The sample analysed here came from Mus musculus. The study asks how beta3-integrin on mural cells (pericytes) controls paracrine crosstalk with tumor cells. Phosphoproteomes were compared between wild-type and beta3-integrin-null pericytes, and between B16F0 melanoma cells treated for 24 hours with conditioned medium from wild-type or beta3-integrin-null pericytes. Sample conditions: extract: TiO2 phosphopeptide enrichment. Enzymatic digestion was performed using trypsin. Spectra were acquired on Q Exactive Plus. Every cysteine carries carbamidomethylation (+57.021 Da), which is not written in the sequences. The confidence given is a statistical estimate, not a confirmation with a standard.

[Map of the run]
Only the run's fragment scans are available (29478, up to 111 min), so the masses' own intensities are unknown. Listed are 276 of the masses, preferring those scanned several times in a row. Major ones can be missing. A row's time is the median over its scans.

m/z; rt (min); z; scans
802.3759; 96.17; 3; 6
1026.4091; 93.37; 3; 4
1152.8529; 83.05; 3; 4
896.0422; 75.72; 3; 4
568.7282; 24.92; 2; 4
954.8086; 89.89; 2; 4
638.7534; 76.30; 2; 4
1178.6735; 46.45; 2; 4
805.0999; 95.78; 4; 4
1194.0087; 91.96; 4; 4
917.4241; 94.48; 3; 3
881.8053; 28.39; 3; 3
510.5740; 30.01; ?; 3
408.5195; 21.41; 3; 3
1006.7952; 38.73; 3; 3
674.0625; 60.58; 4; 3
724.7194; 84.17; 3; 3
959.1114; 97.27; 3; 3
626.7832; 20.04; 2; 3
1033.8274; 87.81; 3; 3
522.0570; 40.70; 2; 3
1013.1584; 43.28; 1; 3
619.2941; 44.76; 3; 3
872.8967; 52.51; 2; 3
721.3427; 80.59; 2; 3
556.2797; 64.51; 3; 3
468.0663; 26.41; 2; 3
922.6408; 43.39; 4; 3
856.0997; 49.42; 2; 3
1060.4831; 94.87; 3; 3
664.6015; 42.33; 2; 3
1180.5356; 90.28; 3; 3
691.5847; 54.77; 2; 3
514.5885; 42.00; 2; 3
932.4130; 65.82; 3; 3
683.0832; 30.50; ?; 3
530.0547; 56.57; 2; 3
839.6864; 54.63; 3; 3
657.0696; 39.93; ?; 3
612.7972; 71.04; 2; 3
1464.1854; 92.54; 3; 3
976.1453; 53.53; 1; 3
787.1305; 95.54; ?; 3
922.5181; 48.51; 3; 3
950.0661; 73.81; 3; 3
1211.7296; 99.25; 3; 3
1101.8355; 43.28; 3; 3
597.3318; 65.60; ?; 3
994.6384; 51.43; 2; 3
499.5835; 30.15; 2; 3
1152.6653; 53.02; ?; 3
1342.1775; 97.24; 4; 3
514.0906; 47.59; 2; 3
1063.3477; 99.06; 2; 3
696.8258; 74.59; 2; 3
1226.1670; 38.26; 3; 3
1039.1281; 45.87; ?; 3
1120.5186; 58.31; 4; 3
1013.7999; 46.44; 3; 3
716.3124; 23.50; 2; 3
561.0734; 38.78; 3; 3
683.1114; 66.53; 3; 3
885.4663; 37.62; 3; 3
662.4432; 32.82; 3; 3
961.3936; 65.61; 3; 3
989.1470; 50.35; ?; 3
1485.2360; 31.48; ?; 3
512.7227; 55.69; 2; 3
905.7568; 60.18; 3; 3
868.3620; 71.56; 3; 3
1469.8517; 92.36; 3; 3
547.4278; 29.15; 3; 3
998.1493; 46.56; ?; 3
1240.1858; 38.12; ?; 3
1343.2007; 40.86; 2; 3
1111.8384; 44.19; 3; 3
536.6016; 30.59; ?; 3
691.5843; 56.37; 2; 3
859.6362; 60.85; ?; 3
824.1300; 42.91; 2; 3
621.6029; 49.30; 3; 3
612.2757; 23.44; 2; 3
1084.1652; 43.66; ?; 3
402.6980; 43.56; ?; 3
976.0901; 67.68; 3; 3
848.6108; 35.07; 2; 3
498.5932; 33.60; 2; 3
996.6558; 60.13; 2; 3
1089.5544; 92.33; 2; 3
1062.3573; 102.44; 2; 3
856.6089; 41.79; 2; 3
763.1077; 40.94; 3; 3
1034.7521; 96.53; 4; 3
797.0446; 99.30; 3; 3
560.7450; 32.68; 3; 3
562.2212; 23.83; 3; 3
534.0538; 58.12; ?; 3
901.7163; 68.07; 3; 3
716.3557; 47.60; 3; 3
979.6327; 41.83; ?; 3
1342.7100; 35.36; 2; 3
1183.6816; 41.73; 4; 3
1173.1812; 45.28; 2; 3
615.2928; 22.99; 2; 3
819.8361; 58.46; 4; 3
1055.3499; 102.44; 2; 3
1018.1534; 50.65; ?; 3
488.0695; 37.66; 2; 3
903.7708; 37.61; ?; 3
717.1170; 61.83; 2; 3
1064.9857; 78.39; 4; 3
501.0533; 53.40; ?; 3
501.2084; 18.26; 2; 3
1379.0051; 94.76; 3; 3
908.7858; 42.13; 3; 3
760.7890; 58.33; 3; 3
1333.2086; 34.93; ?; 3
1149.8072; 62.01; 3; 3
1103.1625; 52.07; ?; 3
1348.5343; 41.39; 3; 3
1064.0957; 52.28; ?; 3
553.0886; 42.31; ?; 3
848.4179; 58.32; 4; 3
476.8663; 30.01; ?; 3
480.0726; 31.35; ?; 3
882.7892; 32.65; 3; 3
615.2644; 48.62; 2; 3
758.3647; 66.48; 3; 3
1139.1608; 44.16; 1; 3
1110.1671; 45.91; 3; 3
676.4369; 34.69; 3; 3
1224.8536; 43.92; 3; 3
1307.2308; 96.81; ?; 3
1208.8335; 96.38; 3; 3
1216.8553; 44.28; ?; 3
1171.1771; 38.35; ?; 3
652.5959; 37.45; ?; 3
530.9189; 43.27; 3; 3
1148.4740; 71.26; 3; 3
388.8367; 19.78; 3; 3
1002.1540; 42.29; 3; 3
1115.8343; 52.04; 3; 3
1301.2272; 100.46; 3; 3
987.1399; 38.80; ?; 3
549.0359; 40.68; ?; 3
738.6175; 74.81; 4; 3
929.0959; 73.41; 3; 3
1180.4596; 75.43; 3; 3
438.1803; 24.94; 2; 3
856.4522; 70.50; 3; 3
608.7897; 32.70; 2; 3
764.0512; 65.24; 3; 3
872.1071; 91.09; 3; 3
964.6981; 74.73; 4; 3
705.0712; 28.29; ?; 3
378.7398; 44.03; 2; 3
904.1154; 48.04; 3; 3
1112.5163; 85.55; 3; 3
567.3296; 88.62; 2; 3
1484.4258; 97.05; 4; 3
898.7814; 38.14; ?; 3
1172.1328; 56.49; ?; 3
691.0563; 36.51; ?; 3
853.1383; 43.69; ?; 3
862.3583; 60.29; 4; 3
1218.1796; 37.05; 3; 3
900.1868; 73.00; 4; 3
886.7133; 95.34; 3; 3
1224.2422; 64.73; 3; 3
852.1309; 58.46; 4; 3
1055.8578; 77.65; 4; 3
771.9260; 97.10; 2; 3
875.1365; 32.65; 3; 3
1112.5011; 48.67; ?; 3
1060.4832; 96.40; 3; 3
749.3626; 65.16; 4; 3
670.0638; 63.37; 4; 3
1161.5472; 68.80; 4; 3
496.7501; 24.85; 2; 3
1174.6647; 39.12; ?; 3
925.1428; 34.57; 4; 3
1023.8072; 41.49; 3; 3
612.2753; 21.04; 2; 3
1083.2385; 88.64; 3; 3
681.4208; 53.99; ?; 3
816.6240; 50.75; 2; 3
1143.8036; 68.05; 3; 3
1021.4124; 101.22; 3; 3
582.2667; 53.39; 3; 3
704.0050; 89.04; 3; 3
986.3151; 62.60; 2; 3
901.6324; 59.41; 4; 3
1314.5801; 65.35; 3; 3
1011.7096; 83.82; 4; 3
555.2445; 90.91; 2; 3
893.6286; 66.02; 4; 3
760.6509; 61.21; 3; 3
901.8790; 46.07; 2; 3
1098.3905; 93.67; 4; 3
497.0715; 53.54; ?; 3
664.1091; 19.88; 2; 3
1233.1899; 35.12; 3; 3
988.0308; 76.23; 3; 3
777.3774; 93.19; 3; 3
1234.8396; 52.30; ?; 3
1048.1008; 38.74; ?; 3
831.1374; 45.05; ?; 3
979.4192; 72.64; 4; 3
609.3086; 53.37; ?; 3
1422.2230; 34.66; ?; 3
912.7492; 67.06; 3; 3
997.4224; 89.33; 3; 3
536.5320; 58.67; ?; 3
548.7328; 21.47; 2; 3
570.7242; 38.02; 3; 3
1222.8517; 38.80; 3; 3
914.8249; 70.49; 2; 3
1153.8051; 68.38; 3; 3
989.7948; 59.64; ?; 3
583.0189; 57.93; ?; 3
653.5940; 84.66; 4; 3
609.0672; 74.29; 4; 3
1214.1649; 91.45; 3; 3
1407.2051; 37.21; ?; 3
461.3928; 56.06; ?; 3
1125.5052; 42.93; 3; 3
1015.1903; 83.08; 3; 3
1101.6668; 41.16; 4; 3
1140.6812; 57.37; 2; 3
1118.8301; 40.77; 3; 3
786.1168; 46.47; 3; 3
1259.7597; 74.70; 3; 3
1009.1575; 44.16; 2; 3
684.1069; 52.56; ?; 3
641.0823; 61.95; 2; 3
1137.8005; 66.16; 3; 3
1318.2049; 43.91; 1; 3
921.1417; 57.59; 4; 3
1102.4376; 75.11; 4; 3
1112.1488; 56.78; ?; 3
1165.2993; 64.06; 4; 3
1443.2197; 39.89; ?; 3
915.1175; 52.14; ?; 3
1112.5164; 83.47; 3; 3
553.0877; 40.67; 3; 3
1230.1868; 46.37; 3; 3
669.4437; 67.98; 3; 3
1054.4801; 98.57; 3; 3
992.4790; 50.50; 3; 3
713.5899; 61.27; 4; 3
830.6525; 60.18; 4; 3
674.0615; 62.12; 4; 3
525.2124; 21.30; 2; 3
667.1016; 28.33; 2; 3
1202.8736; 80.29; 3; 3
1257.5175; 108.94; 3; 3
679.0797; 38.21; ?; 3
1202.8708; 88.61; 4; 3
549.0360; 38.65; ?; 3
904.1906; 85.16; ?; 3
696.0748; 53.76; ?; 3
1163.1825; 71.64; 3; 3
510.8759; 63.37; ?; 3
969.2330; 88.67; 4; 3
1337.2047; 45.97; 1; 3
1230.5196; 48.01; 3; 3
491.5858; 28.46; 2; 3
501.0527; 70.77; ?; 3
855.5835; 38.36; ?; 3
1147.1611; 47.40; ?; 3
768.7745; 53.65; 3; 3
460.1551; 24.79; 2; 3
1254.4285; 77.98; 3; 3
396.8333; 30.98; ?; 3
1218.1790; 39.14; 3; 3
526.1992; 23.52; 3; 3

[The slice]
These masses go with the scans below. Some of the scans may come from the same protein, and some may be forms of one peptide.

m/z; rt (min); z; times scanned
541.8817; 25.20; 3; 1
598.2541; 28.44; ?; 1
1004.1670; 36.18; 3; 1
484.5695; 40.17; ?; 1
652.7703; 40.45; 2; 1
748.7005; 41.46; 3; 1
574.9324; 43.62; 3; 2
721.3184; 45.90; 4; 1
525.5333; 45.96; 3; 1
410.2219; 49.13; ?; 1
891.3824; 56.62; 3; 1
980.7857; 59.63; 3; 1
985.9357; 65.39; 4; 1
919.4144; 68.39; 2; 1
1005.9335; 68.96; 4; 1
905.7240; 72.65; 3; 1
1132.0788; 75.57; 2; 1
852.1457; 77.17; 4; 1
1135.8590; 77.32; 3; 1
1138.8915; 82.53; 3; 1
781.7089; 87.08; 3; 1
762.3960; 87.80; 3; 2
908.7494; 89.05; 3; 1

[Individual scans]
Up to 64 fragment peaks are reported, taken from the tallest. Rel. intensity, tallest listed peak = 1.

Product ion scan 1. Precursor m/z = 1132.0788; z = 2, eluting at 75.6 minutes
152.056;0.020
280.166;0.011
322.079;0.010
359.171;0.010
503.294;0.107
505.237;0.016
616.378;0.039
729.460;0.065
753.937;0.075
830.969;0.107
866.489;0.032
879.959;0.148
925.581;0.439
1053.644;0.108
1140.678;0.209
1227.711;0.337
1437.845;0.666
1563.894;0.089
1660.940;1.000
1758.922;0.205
Possible peptides:
1. FAQSAPGS(ph)PLSSQPVLITVQR [99%]
Assigned peaks:
y(4)	503.294
y(5)	616.378
y(6)	729.460
y(8)	925.581
y(9)	1053.644
y(10)	1140.678
y(11)	1227.711
y(13)	1437.845
y(16)	1758.922
y(16)^2+	879.959
b(5)	505.237
y(14)-H3PO4^2+	753.937
y(15)-H3PO4	1563.894
y(16)-H3PO4	1660.940
y(16)-H3PO4^2+	830.969
y(17)-H3PO4^2+	866.489
int. PGS(ph)	322.079

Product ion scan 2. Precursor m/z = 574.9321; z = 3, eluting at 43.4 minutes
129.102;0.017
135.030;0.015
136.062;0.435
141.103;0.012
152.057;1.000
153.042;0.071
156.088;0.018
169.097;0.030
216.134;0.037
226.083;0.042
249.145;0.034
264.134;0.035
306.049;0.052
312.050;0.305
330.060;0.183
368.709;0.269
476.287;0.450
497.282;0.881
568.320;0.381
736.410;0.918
Possible peptides:
1. ENPPS(ph)PPTSPAAPQPR [40%]
2. ENPPSPPTS(ph)PAAPQPR [15%]
The peaks do not settle the modification site.
Assigned peaks under the best match:
y(4)	497.282
y(4)^2+	249.145
y(5)	568.320
y(7)	736.410
y(7)^2+	368.709
b(2)-H2O	226.083
int. PA-CO	141.103
int. PA	169.097

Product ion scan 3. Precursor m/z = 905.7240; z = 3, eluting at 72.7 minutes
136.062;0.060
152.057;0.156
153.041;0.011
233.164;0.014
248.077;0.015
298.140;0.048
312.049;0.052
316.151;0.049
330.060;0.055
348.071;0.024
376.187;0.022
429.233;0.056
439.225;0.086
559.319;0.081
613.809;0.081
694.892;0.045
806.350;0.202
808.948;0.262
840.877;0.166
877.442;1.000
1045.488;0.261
Possible peptides: none found

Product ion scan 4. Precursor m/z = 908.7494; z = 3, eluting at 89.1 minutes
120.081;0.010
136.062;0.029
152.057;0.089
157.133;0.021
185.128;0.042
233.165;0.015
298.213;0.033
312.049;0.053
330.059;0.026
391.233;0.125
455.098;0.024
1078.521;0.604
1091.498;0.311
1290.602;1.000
Possible peptides:
1. ALLFS(ph)NNSQELHPDPFQAEDPFK [45%]
2. ALLFSNNS(ph)QELHPDPFQAEDPFK [45%]
The peaks do not settle the modification site.
Assigned peaks under the best match:
y(3)	391.233
y(9)	1078.521
y(11)	1290.602
b(2)	185.128
b(3)	298.213
y(19)-H3PO4^2+	1091.498
a(2)	157.133
imm(F)	120.081

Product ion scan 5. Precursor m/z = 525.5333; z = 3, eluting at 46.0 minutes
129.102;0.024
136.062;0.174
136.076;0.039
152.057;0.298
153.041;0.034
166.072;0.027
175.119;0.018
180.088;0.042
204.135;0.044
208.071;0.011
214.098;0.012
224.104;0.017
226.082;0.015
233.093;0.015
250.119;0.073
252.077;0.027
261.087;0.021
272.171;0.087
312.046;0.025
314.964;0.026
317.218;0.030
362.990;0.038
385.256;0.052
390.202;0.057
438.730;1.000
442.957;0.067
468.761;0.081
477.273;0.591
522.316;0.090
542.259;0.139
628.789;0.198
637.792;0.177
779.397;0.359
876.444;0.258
Possible peptides:
1. NYS(ph)SS(ph)PPCHLPR [45%]
2. NYS(ph)S(ph)SPPCHLPR [30%]
3. NYSS(ph)S(ph)PPCHLPR [10%]
4. NY(ph)S(ph)SSPPCHLPR [5%]
The peaks do not settle the modification site.
Assigned peaks under the best match:
y(1)	175.119
y(2)	272.171
y(3)	385.256
y(4)	522.316
y(6)	779.397
y(6)^2+	390.202
y(7)	876.444
y(7)^2+	438.730
b(2)-NH3	261.087
a(2)	250.119
imm(Y)	136.076

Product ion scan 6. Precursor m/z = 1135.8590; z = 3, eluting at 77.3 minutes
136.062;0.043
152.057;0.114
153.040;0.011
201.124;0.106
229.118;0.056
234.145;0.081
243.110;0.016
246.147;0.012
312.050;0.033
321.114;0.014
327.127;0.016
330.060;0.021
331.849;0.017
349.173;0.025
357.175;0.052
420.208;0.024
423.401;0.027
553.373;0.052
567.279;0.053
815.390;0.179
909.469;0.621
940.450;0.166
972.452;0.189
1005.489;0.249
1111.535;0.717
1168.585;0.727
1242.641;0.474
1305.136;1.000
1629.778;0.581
Possible peptides:
1. DIQNTQCLLNVEHLSAS(ph)CPHVTLQFADSK [65%]
2. DIQNTQCLLNVEHLS(ph)ASCPHVTLQFADSK [25%]
The peaks do not settle the modification site.
Assigned peaks under the best match:
y(2)	234.145
y(3)	349.173
y(4)	420.208
y(5)	567.279
y(8)	909.469
y(11)	1242.641
b(2)	229.118
b(3)	357.175
y(15)-H3PO4	1629.778
y(15)-H3PO4^2+	815.390
y(17)-H3PO4^2+	940.450
y(20)-H3PO4^2+	1111.535
a(2)	201.124
int. QN	243.110

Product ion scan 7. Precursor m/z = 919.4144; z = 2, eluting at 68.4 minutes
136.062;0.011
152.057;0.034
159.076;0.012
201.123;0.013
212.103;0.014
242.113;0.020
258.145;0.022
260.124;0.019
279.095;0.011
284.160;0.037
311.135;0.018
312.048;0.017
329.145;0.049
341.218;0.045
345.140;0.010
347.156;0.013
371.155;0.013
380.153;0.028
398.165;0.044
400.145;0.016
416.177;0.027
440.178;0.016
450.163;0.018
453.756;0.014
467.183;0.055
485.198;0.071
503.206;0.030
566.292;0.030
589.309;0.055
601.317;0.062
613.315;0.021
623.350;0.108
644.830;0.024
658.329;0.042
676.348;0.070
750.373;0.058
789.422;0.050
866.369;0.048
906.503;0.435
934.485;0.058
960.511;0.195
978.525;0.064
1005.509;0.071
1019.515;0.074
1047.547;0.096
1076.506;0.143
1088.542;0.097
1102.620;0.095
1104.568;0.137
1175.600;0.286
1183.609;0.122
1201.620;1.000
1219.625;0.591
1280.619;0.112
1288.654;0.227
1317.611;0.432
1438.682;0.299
Possible peptides:
1. SATSSSPGSPIHSLETS(ph)L [40%]
2. SATSSSPGSPLHSLETS(ph)L [40%]
3. SATSSSPGSPIHSLET(ph)SL [10%]
Assigned peaks under the best match:
y(3)	400.145
y(7)	866.369
y(9)	1076.506
y(12)	1317.611
b(2)	159.076
b(3)	260.124
b(4)	347.156
b(15)	1438.682
y(2)-H3PO4	201.123
y(9)-H3PO4	978.525
y(12)-H3PO4	1219.625
b(3)-H2O	242.113
b(4)-H2O	329.145
b(5)-H2O	416.177
b(6)-H2O	503.206
int. PGSPIH	589.309

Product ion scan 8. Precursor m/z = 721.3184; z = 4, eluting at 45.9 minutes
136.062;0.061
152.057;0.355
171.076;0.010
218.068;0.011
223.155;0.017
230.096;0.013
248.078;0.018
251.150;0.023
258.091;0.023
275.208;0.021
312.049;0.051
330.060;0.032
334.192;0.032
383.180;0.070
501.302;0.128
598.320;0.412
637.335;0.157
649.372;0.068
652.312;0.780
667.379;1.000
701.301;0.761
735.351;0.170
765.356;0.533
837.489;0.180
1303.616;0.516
Possible peptides:
1. HIKEEPLS(ph)EEEPCTSTAVPS(ph)PEKK [90%]
Assigned peaks:
y(2)	275.208
y(4)	501.302
y(6)	765.356
y(6)^2+	383.180
b(2)	251.150
b(5)	637.335
b(11)^2+	701.301
y(6)-H3PO4	667.379
y(6)-H3PO4^2+	334.192
y(8)-H3PO4	837.489
b(11)-H3PO4	1303.616
b(11)-H3PO4^2+	652.312
a(2)	223.155
int. PC-CO	230.096
int. PC	258.091

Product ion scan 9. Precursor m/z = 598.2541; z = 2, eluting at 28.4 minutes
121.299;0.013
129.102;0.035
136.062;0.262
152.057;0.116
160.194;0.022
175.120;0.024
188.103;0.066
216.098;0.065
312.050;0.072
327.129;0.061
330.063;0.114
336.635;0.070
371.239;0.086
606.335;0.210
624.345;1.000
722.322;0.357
Possible peptides:
1. NTEEPSS(ph)PVR [75%]
2. NTEEPS(ph)SPVR [15%]
The peaks do not settle the modification site.
Assigned peaks under the best match:
y(1)	175.120
y(3)	371.239
y(6)	722.322
b(2)	216.098
y(6)-H3PO4	624.345
b(3)-H2O	327.129
a(2)	188.103

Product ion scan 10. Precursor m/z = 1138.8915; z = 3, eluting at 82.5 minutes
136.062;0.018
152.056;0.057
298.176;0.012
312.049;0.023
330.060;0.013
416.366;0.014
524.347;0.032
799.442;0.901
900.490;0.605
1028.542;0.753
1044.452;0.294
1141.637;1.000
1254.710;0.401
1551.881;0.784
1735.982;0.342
Possible peptides:
1. VDS(ph)PSHELVTSSLCSPSPSLLLQTPQAQSLR [65%]
2. VDSPS(ph)HELVTSSLCSPSPSLLLQTPQAQSLR [20%]
The peaks do not settle the modification site.
Assigned peaks under the best match:
y(7)	799.442
y(8)	900.490
y(9)	1028.542
y(10)	1141.637
y(11)	1254.710
y(14)	1551.881
y(16)	1735.982
b(9)	1044.452
int. PSL	298.176
int. PSLLL	524.347

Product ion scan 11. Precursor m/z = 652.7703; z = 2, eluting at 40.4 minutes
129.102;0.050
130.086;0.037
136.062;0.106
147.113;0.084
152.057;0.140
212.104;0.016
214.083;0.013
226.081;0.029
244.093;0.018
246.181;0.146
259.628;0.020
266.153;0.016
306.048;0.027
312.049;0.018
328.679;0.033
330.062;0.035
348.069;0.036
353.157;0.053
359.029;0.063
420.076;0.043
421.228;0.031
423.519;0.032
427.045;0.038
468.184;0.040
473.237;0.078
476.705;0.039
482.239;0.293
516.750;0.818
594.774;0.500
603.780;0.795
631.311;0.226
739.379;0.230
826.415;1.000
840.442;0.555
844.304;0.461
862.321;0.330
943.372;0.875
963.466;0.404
Possible peptides:
1. SSS(ph)HSFCSVVK [50%]
2. S(ph)SSHSFCSVVK [40%]
3. SS(ph)SHSFCSVVK [10%]
The peaks do not settle the modification site.
Assigned peaks under the best match:
y(1)	147.113
y(2)	246.181
y(6)	739.379
y(7)	826.415
y(8)	963.466
y(8)^2+	482.239
y(1)-H2O	129.102
y(1)-NH3	130.086
y(8)-H2O^2+	473.237
y(9)-H3PO4^2+	516.750
b(3)-H3PO4	244.093
b(5)-H3PO4	468.184
b(8)-H3PO4	862.321
precursor-H3PO4^2+	603.780

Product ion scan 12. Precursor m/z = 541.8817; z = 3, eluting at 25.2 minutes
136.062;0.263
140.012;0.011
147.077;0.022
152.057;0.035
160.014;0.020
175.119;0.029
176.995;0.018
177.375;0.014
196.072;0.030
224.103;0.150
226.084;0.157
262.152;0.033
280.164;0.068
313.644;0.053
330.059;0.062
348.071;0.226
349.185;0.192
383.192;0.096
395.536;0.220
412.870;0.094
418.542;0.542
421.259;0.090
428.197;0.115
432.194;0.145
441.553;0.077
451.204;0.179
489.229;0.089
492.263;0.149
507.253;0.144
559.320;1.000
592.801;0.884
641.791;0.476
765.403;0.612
Possible peptides:
1. SSS(ph)PGQHHS(ph)PLSSR [50%]
2. S(ph)SSPGQHHS(ph)PLSSR [30%]
3. SS(ph)SPGQHHS(ph)PLSSR [10%]
The peaks do not settle the modification site.
Assigned peaks under the best match:
y(1)	175.119
y(2)	262.152
y(3)	349.185
y(5)	559.320
y(5)^2+	280.164
y(7)^2+	432.194
y(11)^2+	641.791
y(11)^3+	428.197
y(7)-H3PO4	765.403
y(11)-H3PO4^2+	592.801
a(2)	147.077

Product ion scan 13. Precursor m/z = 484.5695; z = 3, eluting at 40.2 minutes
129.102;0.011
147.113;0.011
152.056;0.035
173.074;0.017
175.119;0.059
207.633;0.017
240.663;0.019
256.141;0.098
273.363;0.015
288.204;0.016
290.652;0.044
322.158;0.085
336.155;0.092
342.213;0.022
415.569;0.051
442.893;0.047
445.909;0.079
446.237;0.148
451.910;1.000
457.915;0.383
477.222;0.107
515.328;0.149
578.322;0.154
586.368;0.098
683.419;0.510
Possible peptides:
1. RRES(ph)CPANILR [99%]
Assigned peaks:
y(1)	175.119
y(2)	288.204
y(4)	515.328
y(5)	586.368
y(6)	683.419
y(6)^2+	342.213
b(4)-H3PO4^2+	256.141
b(5)-H3PO4^2+	336.155
b(8)-H3PO4^2+	477.222
precursor-H3PO4^3+	451.910

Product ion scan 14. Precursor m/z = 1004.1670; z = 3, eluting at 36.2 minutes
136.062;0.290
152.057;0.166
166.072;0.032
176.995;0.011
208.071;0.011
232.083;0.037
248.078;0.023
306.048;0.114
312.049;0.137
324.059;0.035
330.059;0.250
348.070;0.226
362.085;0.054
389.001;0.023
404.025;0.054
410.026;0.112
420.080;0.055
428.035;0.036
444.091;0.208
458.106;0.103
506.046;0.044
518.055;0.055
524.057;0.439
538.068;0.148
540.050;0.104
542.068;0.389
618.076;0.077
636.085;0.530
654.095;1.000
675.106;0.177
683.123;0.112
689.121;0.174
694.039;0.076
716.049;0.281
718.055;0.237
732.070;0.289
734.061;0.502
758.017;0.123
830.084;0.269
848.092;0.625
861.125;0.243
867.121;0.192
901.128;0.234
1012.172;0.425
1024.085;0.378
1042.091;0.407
Possible peptides: unassigned

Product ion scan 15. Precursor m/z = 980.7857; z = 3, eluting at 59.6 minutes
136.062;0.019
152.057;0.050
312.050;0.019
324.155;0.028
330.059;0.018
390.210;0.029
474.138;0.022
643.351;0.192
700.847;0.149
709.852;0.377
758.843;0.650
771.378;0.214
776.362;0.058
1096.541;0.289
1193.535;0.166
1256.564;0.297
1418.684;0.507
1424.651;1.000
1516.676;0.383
Possible peptides:
1. ANTLSHFPVECPAPPEPAQSS(ph)PGVSQR [65%]
2. ANTLSHFPVECPAPPEPAQS(ph)SPGVSQR [25%]
The peaks do not settle the modification site.
Assigned peaks under the best match:
y(3)	390.210
y(6)	643.351
y(11)	1193.535
y(14)	1516.676
y(14)^2+	758.843
b(7)	771.378
b(10)	1096.541
b(11)	1256.564
b(13)	1424.651
y(14)-H3PO4^2+	709.852
int. PPE	324.155

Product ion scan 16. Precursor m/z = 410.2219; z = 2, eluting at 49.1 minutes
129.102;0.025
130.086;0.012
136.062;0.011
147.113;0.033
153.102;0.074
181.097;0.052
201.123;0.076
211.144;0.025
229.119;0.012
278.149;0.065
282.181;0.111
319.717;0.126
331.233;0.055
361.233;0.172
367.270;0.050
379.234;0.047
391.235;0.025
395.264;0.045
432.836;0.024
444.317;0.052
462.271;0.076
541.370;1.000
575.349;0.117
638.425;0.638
Possible peptides:
1. T(ph)PPLAIK [99%]
Assigned peaks:
y(1)	147.113
y(3)	331.233
y(4)	444.317
y(5)	541.370
y(6)	638.425
y(6)^2+	319.717
y(1)-H2O	129.102
y(1)-NH3	130.086
b(2)-H3PO4	181.097
b(3)-H3PO4	278.149
b(4)-H3PO4	391.235
b(5)-H3PO4	462.271
b(6)-H3PO4	575.349
precursor-H3PO4^2+	361.233
int. PL	211.144
int. PLA	282.181
int. PPLA	379.234
int. PLAI	395.264

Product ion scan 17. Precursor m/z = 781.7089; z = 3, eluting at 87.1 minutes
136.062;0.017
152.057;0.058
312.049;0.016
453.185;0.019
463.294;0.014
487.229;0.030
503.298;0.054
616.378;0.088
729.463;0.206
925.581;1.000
Possible peptides:
1. FAQS(ph)APGS(ph)PLSSQPVLITVQR [35%]
2. FAQSAPGS(ph)PLS(ph)SQPVLITVQR [20%]
3. FAQSAPGS(ph)PLSS(ph)QPVLITVQR [15%]
4. FAQS(ph)APGSPLS(ph)SQPVLITVQR [5%]
The peaks do not settle the modification site.
Assigned peaks under the best match:
y(4)	503.298
y(5)	616.378
y(6)	729.463
y(8)	925.581
y(8)^2+	463.294
b(5)-H3PO4	487.229

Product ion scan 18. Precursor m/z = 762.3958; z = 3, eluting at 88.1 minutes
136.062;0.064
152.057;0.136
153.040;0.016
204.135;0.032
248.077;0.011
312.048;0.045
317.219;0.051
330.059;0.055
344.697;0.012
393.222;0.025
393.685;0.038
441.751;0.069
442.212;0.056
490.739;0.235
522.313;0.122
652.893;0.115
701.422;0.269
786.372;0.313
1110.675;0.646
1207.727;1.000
Possible peptides:
1. KGPRT(ph)PS(ph)PPPPILEDIILGK [90%]
Assigned peaks:
y(2)	204.135
y(3)	317.219
y(10)	1110.675
y(11)	1207.727
y(12)^2+	652.893
y(13)^2+	701.422
b(5)-H3PO4	522.313
b(7)-H3PO4	786.372
b(7)-H3PO4^2+	393.685
b(8)-H3PO4^2+	442.212
b(9)-H3PO4^2+	490.739

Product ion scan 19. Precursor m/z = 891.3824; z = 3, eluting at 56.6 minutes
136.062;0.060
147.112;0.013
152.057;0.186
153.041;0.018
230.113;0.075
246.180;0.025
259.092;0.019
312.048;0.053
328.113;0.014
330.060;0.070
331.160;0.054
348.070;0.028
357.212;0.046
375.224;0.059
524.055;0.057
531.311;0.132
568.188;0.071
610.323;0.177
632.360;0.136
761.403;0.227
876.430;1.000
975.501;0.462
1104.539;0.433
Possible peptides:
1. TQTPTVQEES(ph)EEEEVDETGVEVK [45%]
2. TQTPT(ph)VQEESEEEEVDETGVEVK [45%]
3. TQT(ph)PTVQEESEEEEVDETGVEVK [10%]
The peaks do not settle the modification site.
Assigned peaks under the best match:
y(1)	147.112
y(2)	246.180
y(3)	375.224
y(5)	531.311
y(6)	632.360
y(7)	761.403
y(8)	876.430
y(9)	975.501
y(10)	1104.539
b(2)	230.113
b(3)	331.160
y(3)-H2O	357.212
b(6)-H2O	610.323
int. EE	259.092

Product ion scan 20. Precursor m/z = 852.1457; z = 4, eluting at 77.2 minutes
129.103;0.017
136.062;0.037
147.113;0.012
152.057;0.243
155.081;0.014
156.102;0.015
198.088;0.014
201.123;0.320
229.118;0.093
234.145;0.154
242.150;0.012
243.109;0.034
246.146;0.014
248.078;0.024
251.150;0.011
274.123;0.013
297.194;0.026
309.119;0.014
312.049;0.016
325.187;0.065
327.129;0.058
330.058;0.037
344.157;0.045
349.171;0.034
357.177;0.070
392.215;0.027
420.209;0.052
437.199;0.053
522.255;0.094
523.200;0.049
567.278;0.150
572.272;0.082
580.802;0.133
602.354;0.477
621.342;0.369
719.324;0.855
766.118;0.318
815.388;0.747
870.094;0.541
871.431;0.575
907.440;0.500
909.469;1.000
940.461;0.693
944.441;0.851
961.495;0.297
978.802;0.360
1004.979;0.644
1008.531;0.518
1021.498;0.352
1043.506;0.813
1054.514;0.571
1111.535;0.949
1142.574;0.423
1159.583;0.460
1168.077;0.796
Possible peptides:
1. DIQNTQCLLNVEHLSAS(ph)CPHVTLQFADSK [55%]
2. DIQNTQCLLNVEHLS(ph)ASCPHVTLQFADSK [40%]
The peaks do not settle the modification site.
Assigned peaks under the best match:
y(1)	147.113
y(2)	234.145
y(3)	349.171
y(4)	420.209
y(5)	567.278
y(8)	909.469
y(9)	1008.531
b(2)	229.118
b(3)	357.177
b(5)	572.272
y(1)-H2O	129.103
y(15)-H3PO4^2+	815.388
y(17)-H3PO4^2+	940.461
y(18)-H3PO4^2+	1004.979
y(19)-H3PO4^2+	1054.514
y(20)-H3PO4^2+	1111.535
y(21)-H3PO4^2+	1168.077
a(2)	201.123
int. IQ	242.150
int. QN	243.109
int. HL	251.150
int. CL	274.123
int. QNT	344.157

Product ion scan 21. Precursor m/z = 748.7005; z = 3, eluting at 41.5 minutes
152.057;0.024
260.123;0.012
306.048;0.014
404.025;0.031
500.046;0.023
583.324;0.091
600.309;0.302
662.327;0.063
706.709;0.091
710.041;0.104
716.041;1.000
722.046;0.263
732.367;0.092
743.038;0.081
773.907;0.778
Possible peptides:
1. GNLELRPGATRPGASS(ph)PSRPGS [55%]
Assigned peaks:
y(3)	260.123
y(6)	600.309
b(11)^2+	583.324
y(16)-H3PO4^2+	732.367
b(16)-H3PO4^2+	773.907
precursor-H3PO4^3+	716.041
precursor-NH3^3+	743.038

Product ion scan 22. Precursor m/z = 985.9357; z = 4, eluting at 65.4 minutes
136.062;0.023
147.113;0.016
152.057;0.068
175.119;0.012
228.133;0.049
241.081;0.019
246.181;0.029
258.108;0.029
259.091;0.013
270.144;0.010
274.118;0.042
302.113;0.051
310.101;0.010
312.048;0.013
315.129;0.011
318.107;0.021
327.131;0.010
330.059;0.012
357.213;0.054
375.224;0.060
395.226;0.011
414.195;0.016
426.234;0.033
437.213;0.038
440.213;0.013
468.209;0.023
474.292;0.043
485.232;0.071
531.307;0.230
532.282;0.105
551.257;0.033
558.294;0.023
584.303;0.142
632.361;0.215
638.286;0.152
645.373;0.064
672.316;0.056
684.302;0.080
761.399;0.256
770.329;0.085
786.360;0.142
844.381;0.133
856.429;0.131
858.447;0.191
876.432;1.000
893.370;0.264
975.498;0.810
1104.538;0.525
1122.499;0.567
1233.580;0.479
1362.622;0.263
Possible peptides:
1. VQGEAVSNIQENTQTPT(ph)VQEESEEEEVDETGVEVK [35%]
2. VQGEAVSNIQENTQTPTVQEES(ph)EEEEVDETGVEVK [35%]
3. VQGEAVSNIQENTQT(ph)PTVQEESEEEEVDETGVEVK [20%]
4. VQGEAVS(ph)NIQENTQTPTVQEESEEEEVDETGVEVK [5%]
The peaks do not settle the modification site.
Assigned peaks under the best match:
y(1)	147.113
y(2)	246.181
y(3)	375.224
y(4)	474.292
y(5)	531.307
y(6)	632.361
y(7)	761.399
y(8)	876.432
y(9)	975.498
y(10)	1104.538
y(11)	1233.580
y(12)	1362.622
b(2)	228.133
b(4)	414.195
b(5)	485.232
b(6)	584.303
y(3)-H2O	357.213
y(20)-H3PO4^2+	1122.499
b(5)-NH3	468.209
int. EE-H2O	241.081
int. QE	258.108
int. EE	259.091
int. QGE	315.129

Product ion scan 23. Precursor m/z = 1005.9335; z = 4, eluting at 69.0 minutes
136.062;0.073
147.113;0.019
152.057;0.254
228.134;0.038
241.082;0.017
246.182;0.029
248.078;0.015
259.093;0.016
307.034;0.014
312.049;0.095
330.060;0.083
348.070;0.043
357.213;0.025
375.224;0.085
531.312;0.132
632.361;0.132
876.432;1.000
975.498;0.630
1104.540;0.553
Possible peptides:
1. VQGEAVS(ph)NIQENTQT(ph)PTVQEESEEEEVDETGVEVK [20%]
2. VQGEAVSNIQENTQT(ph)PTVQEES(ph)EEEEVDETGVEVK [20%]
3. VQGEAVS(ph)NIQENTQTPTVQEES(ph)EEEEVDETGVEVK [10%]
4. VQGEAVSNIQENT(ph)QT(ph)PTVQEESEEEEVDETGVEVK [10%]
The peaks do not settle the modification site.
Assigned peaks under the best match:
y(1)	147.113
y(2)	246.182
y(3)	375.224
y(5)	531.312
y(6)	632.361
y(8)	876.432
y(9)	975.498
y(10)	1104.540
b(2)	228.134
y(3)-H2O	357.213
int. EE-H2O	241.082
int. EE	259.093

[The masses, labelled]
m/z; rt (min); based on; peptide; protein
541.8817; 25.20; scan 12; SSS(ph)PGQHHS(ph)PLSSR (site uncertain); Zc3h13
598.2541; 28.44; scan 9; NTEEPSS(ph)PVR (site uncertain); Zc3h13
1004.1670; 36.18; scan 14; unlabelled; -
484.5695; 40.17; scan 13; RRES(ph)CPANILR; Fmn1
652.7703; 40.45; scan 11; SSS(ph)HSFCSVVK (site uncertain); Sfr1
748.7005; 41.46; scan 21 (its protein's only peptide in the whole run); GNLELRPGATRPGASS(ph)PSRPGS (uncertain); Cdk5rap2, if the peptide is right (rests on one peptide)
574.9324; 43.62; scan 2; ENPPS(ph)PPTSPAAPQPR (only a guess); Sfr1, if the peptide is right
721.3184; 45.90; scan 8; HIKEEPLS(ph)EEEPCTSTAVPS(ph)PEKK; Nop58
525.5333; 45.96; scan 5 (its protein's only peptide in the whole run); NYS(ph)SS(ph)PPCHLPR (site uncertain); Nfx1 (rests on one peptide)
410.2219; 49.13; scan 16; T(ph)PPLAIK; Zc3h13
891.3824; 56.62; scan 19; TQTPTVQEES(ph)EEEEVDETGVEVK (site uncertain); Naca
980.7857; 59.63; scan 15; ANTLSHFPVECPAPPEPAQSS(ph)PGVSQR (site uncertain); Tbc1d1
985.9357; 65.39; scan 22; VQGEAVSNIQENTQTPT(ph)VQEESEEEEVDETGVEVK (site uncertain); Naca
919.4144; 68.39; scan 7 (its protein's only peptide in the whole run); SATSSSPGSPIHSLETS(ph)L (site uncertain); Atp2b2 (or a close relative) (rests on one peptide)
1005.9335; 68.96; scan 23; VQGEAVS(ph)NIQENTQT(ph)PTVQEESEEEEVDETGVEVK (only a guess); Naca, if the peptide is right
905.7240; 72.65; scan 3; unlabelled; -
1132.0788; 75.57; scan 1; FAQSAPGS(ph)PLSSQPVLITVQR; Foxk2
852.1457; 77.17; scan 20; DIQNTQCLLNVEHLSAS(ph)CPHVTLQFADSK (site uncertain); Snd1
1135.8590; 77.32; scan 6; DIQNTQCLLNVEHLSAS(ph)CPHVTLQFADSK (site uncertain); Snd1
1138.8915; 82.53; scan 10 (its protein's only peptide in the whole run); VDS(ph)PSHELVTSSLCSPSPSLLLQTPQAQSLR (uncertain); Daxx, if the peptide is right (rests on one peptide)
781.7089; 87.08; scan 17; FAQS(ph)APGS(ph)PLSSQPVLITVQR (only a guess); Foxk2, if the peptide is right
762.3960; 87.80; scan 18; KGPRT(ph)PS(ph)PPPPILEDIILGK; Zc3h13
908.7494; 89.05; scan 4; ALLFS(ph)NNSQELHPDPFQAEDPFK (site uncertain); Eps15l1

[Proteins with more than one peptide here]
- Scans 9, 12, 16 and 18: 4 peptides of Zinc finger CCCH domain-containing protein 13 (Zc3h13, E9Q784). These scans cover residues 104-113, 259-278, 316-329 and 1109-1115 of its 1729 residues.
- Scans 19 and 22: 2 peptides of Nascent polypeptide-associated complex subunit alpha (Naca, Q60817). These scans cover residues 145-179 of its 215 residues. Scan 23 may belong here too.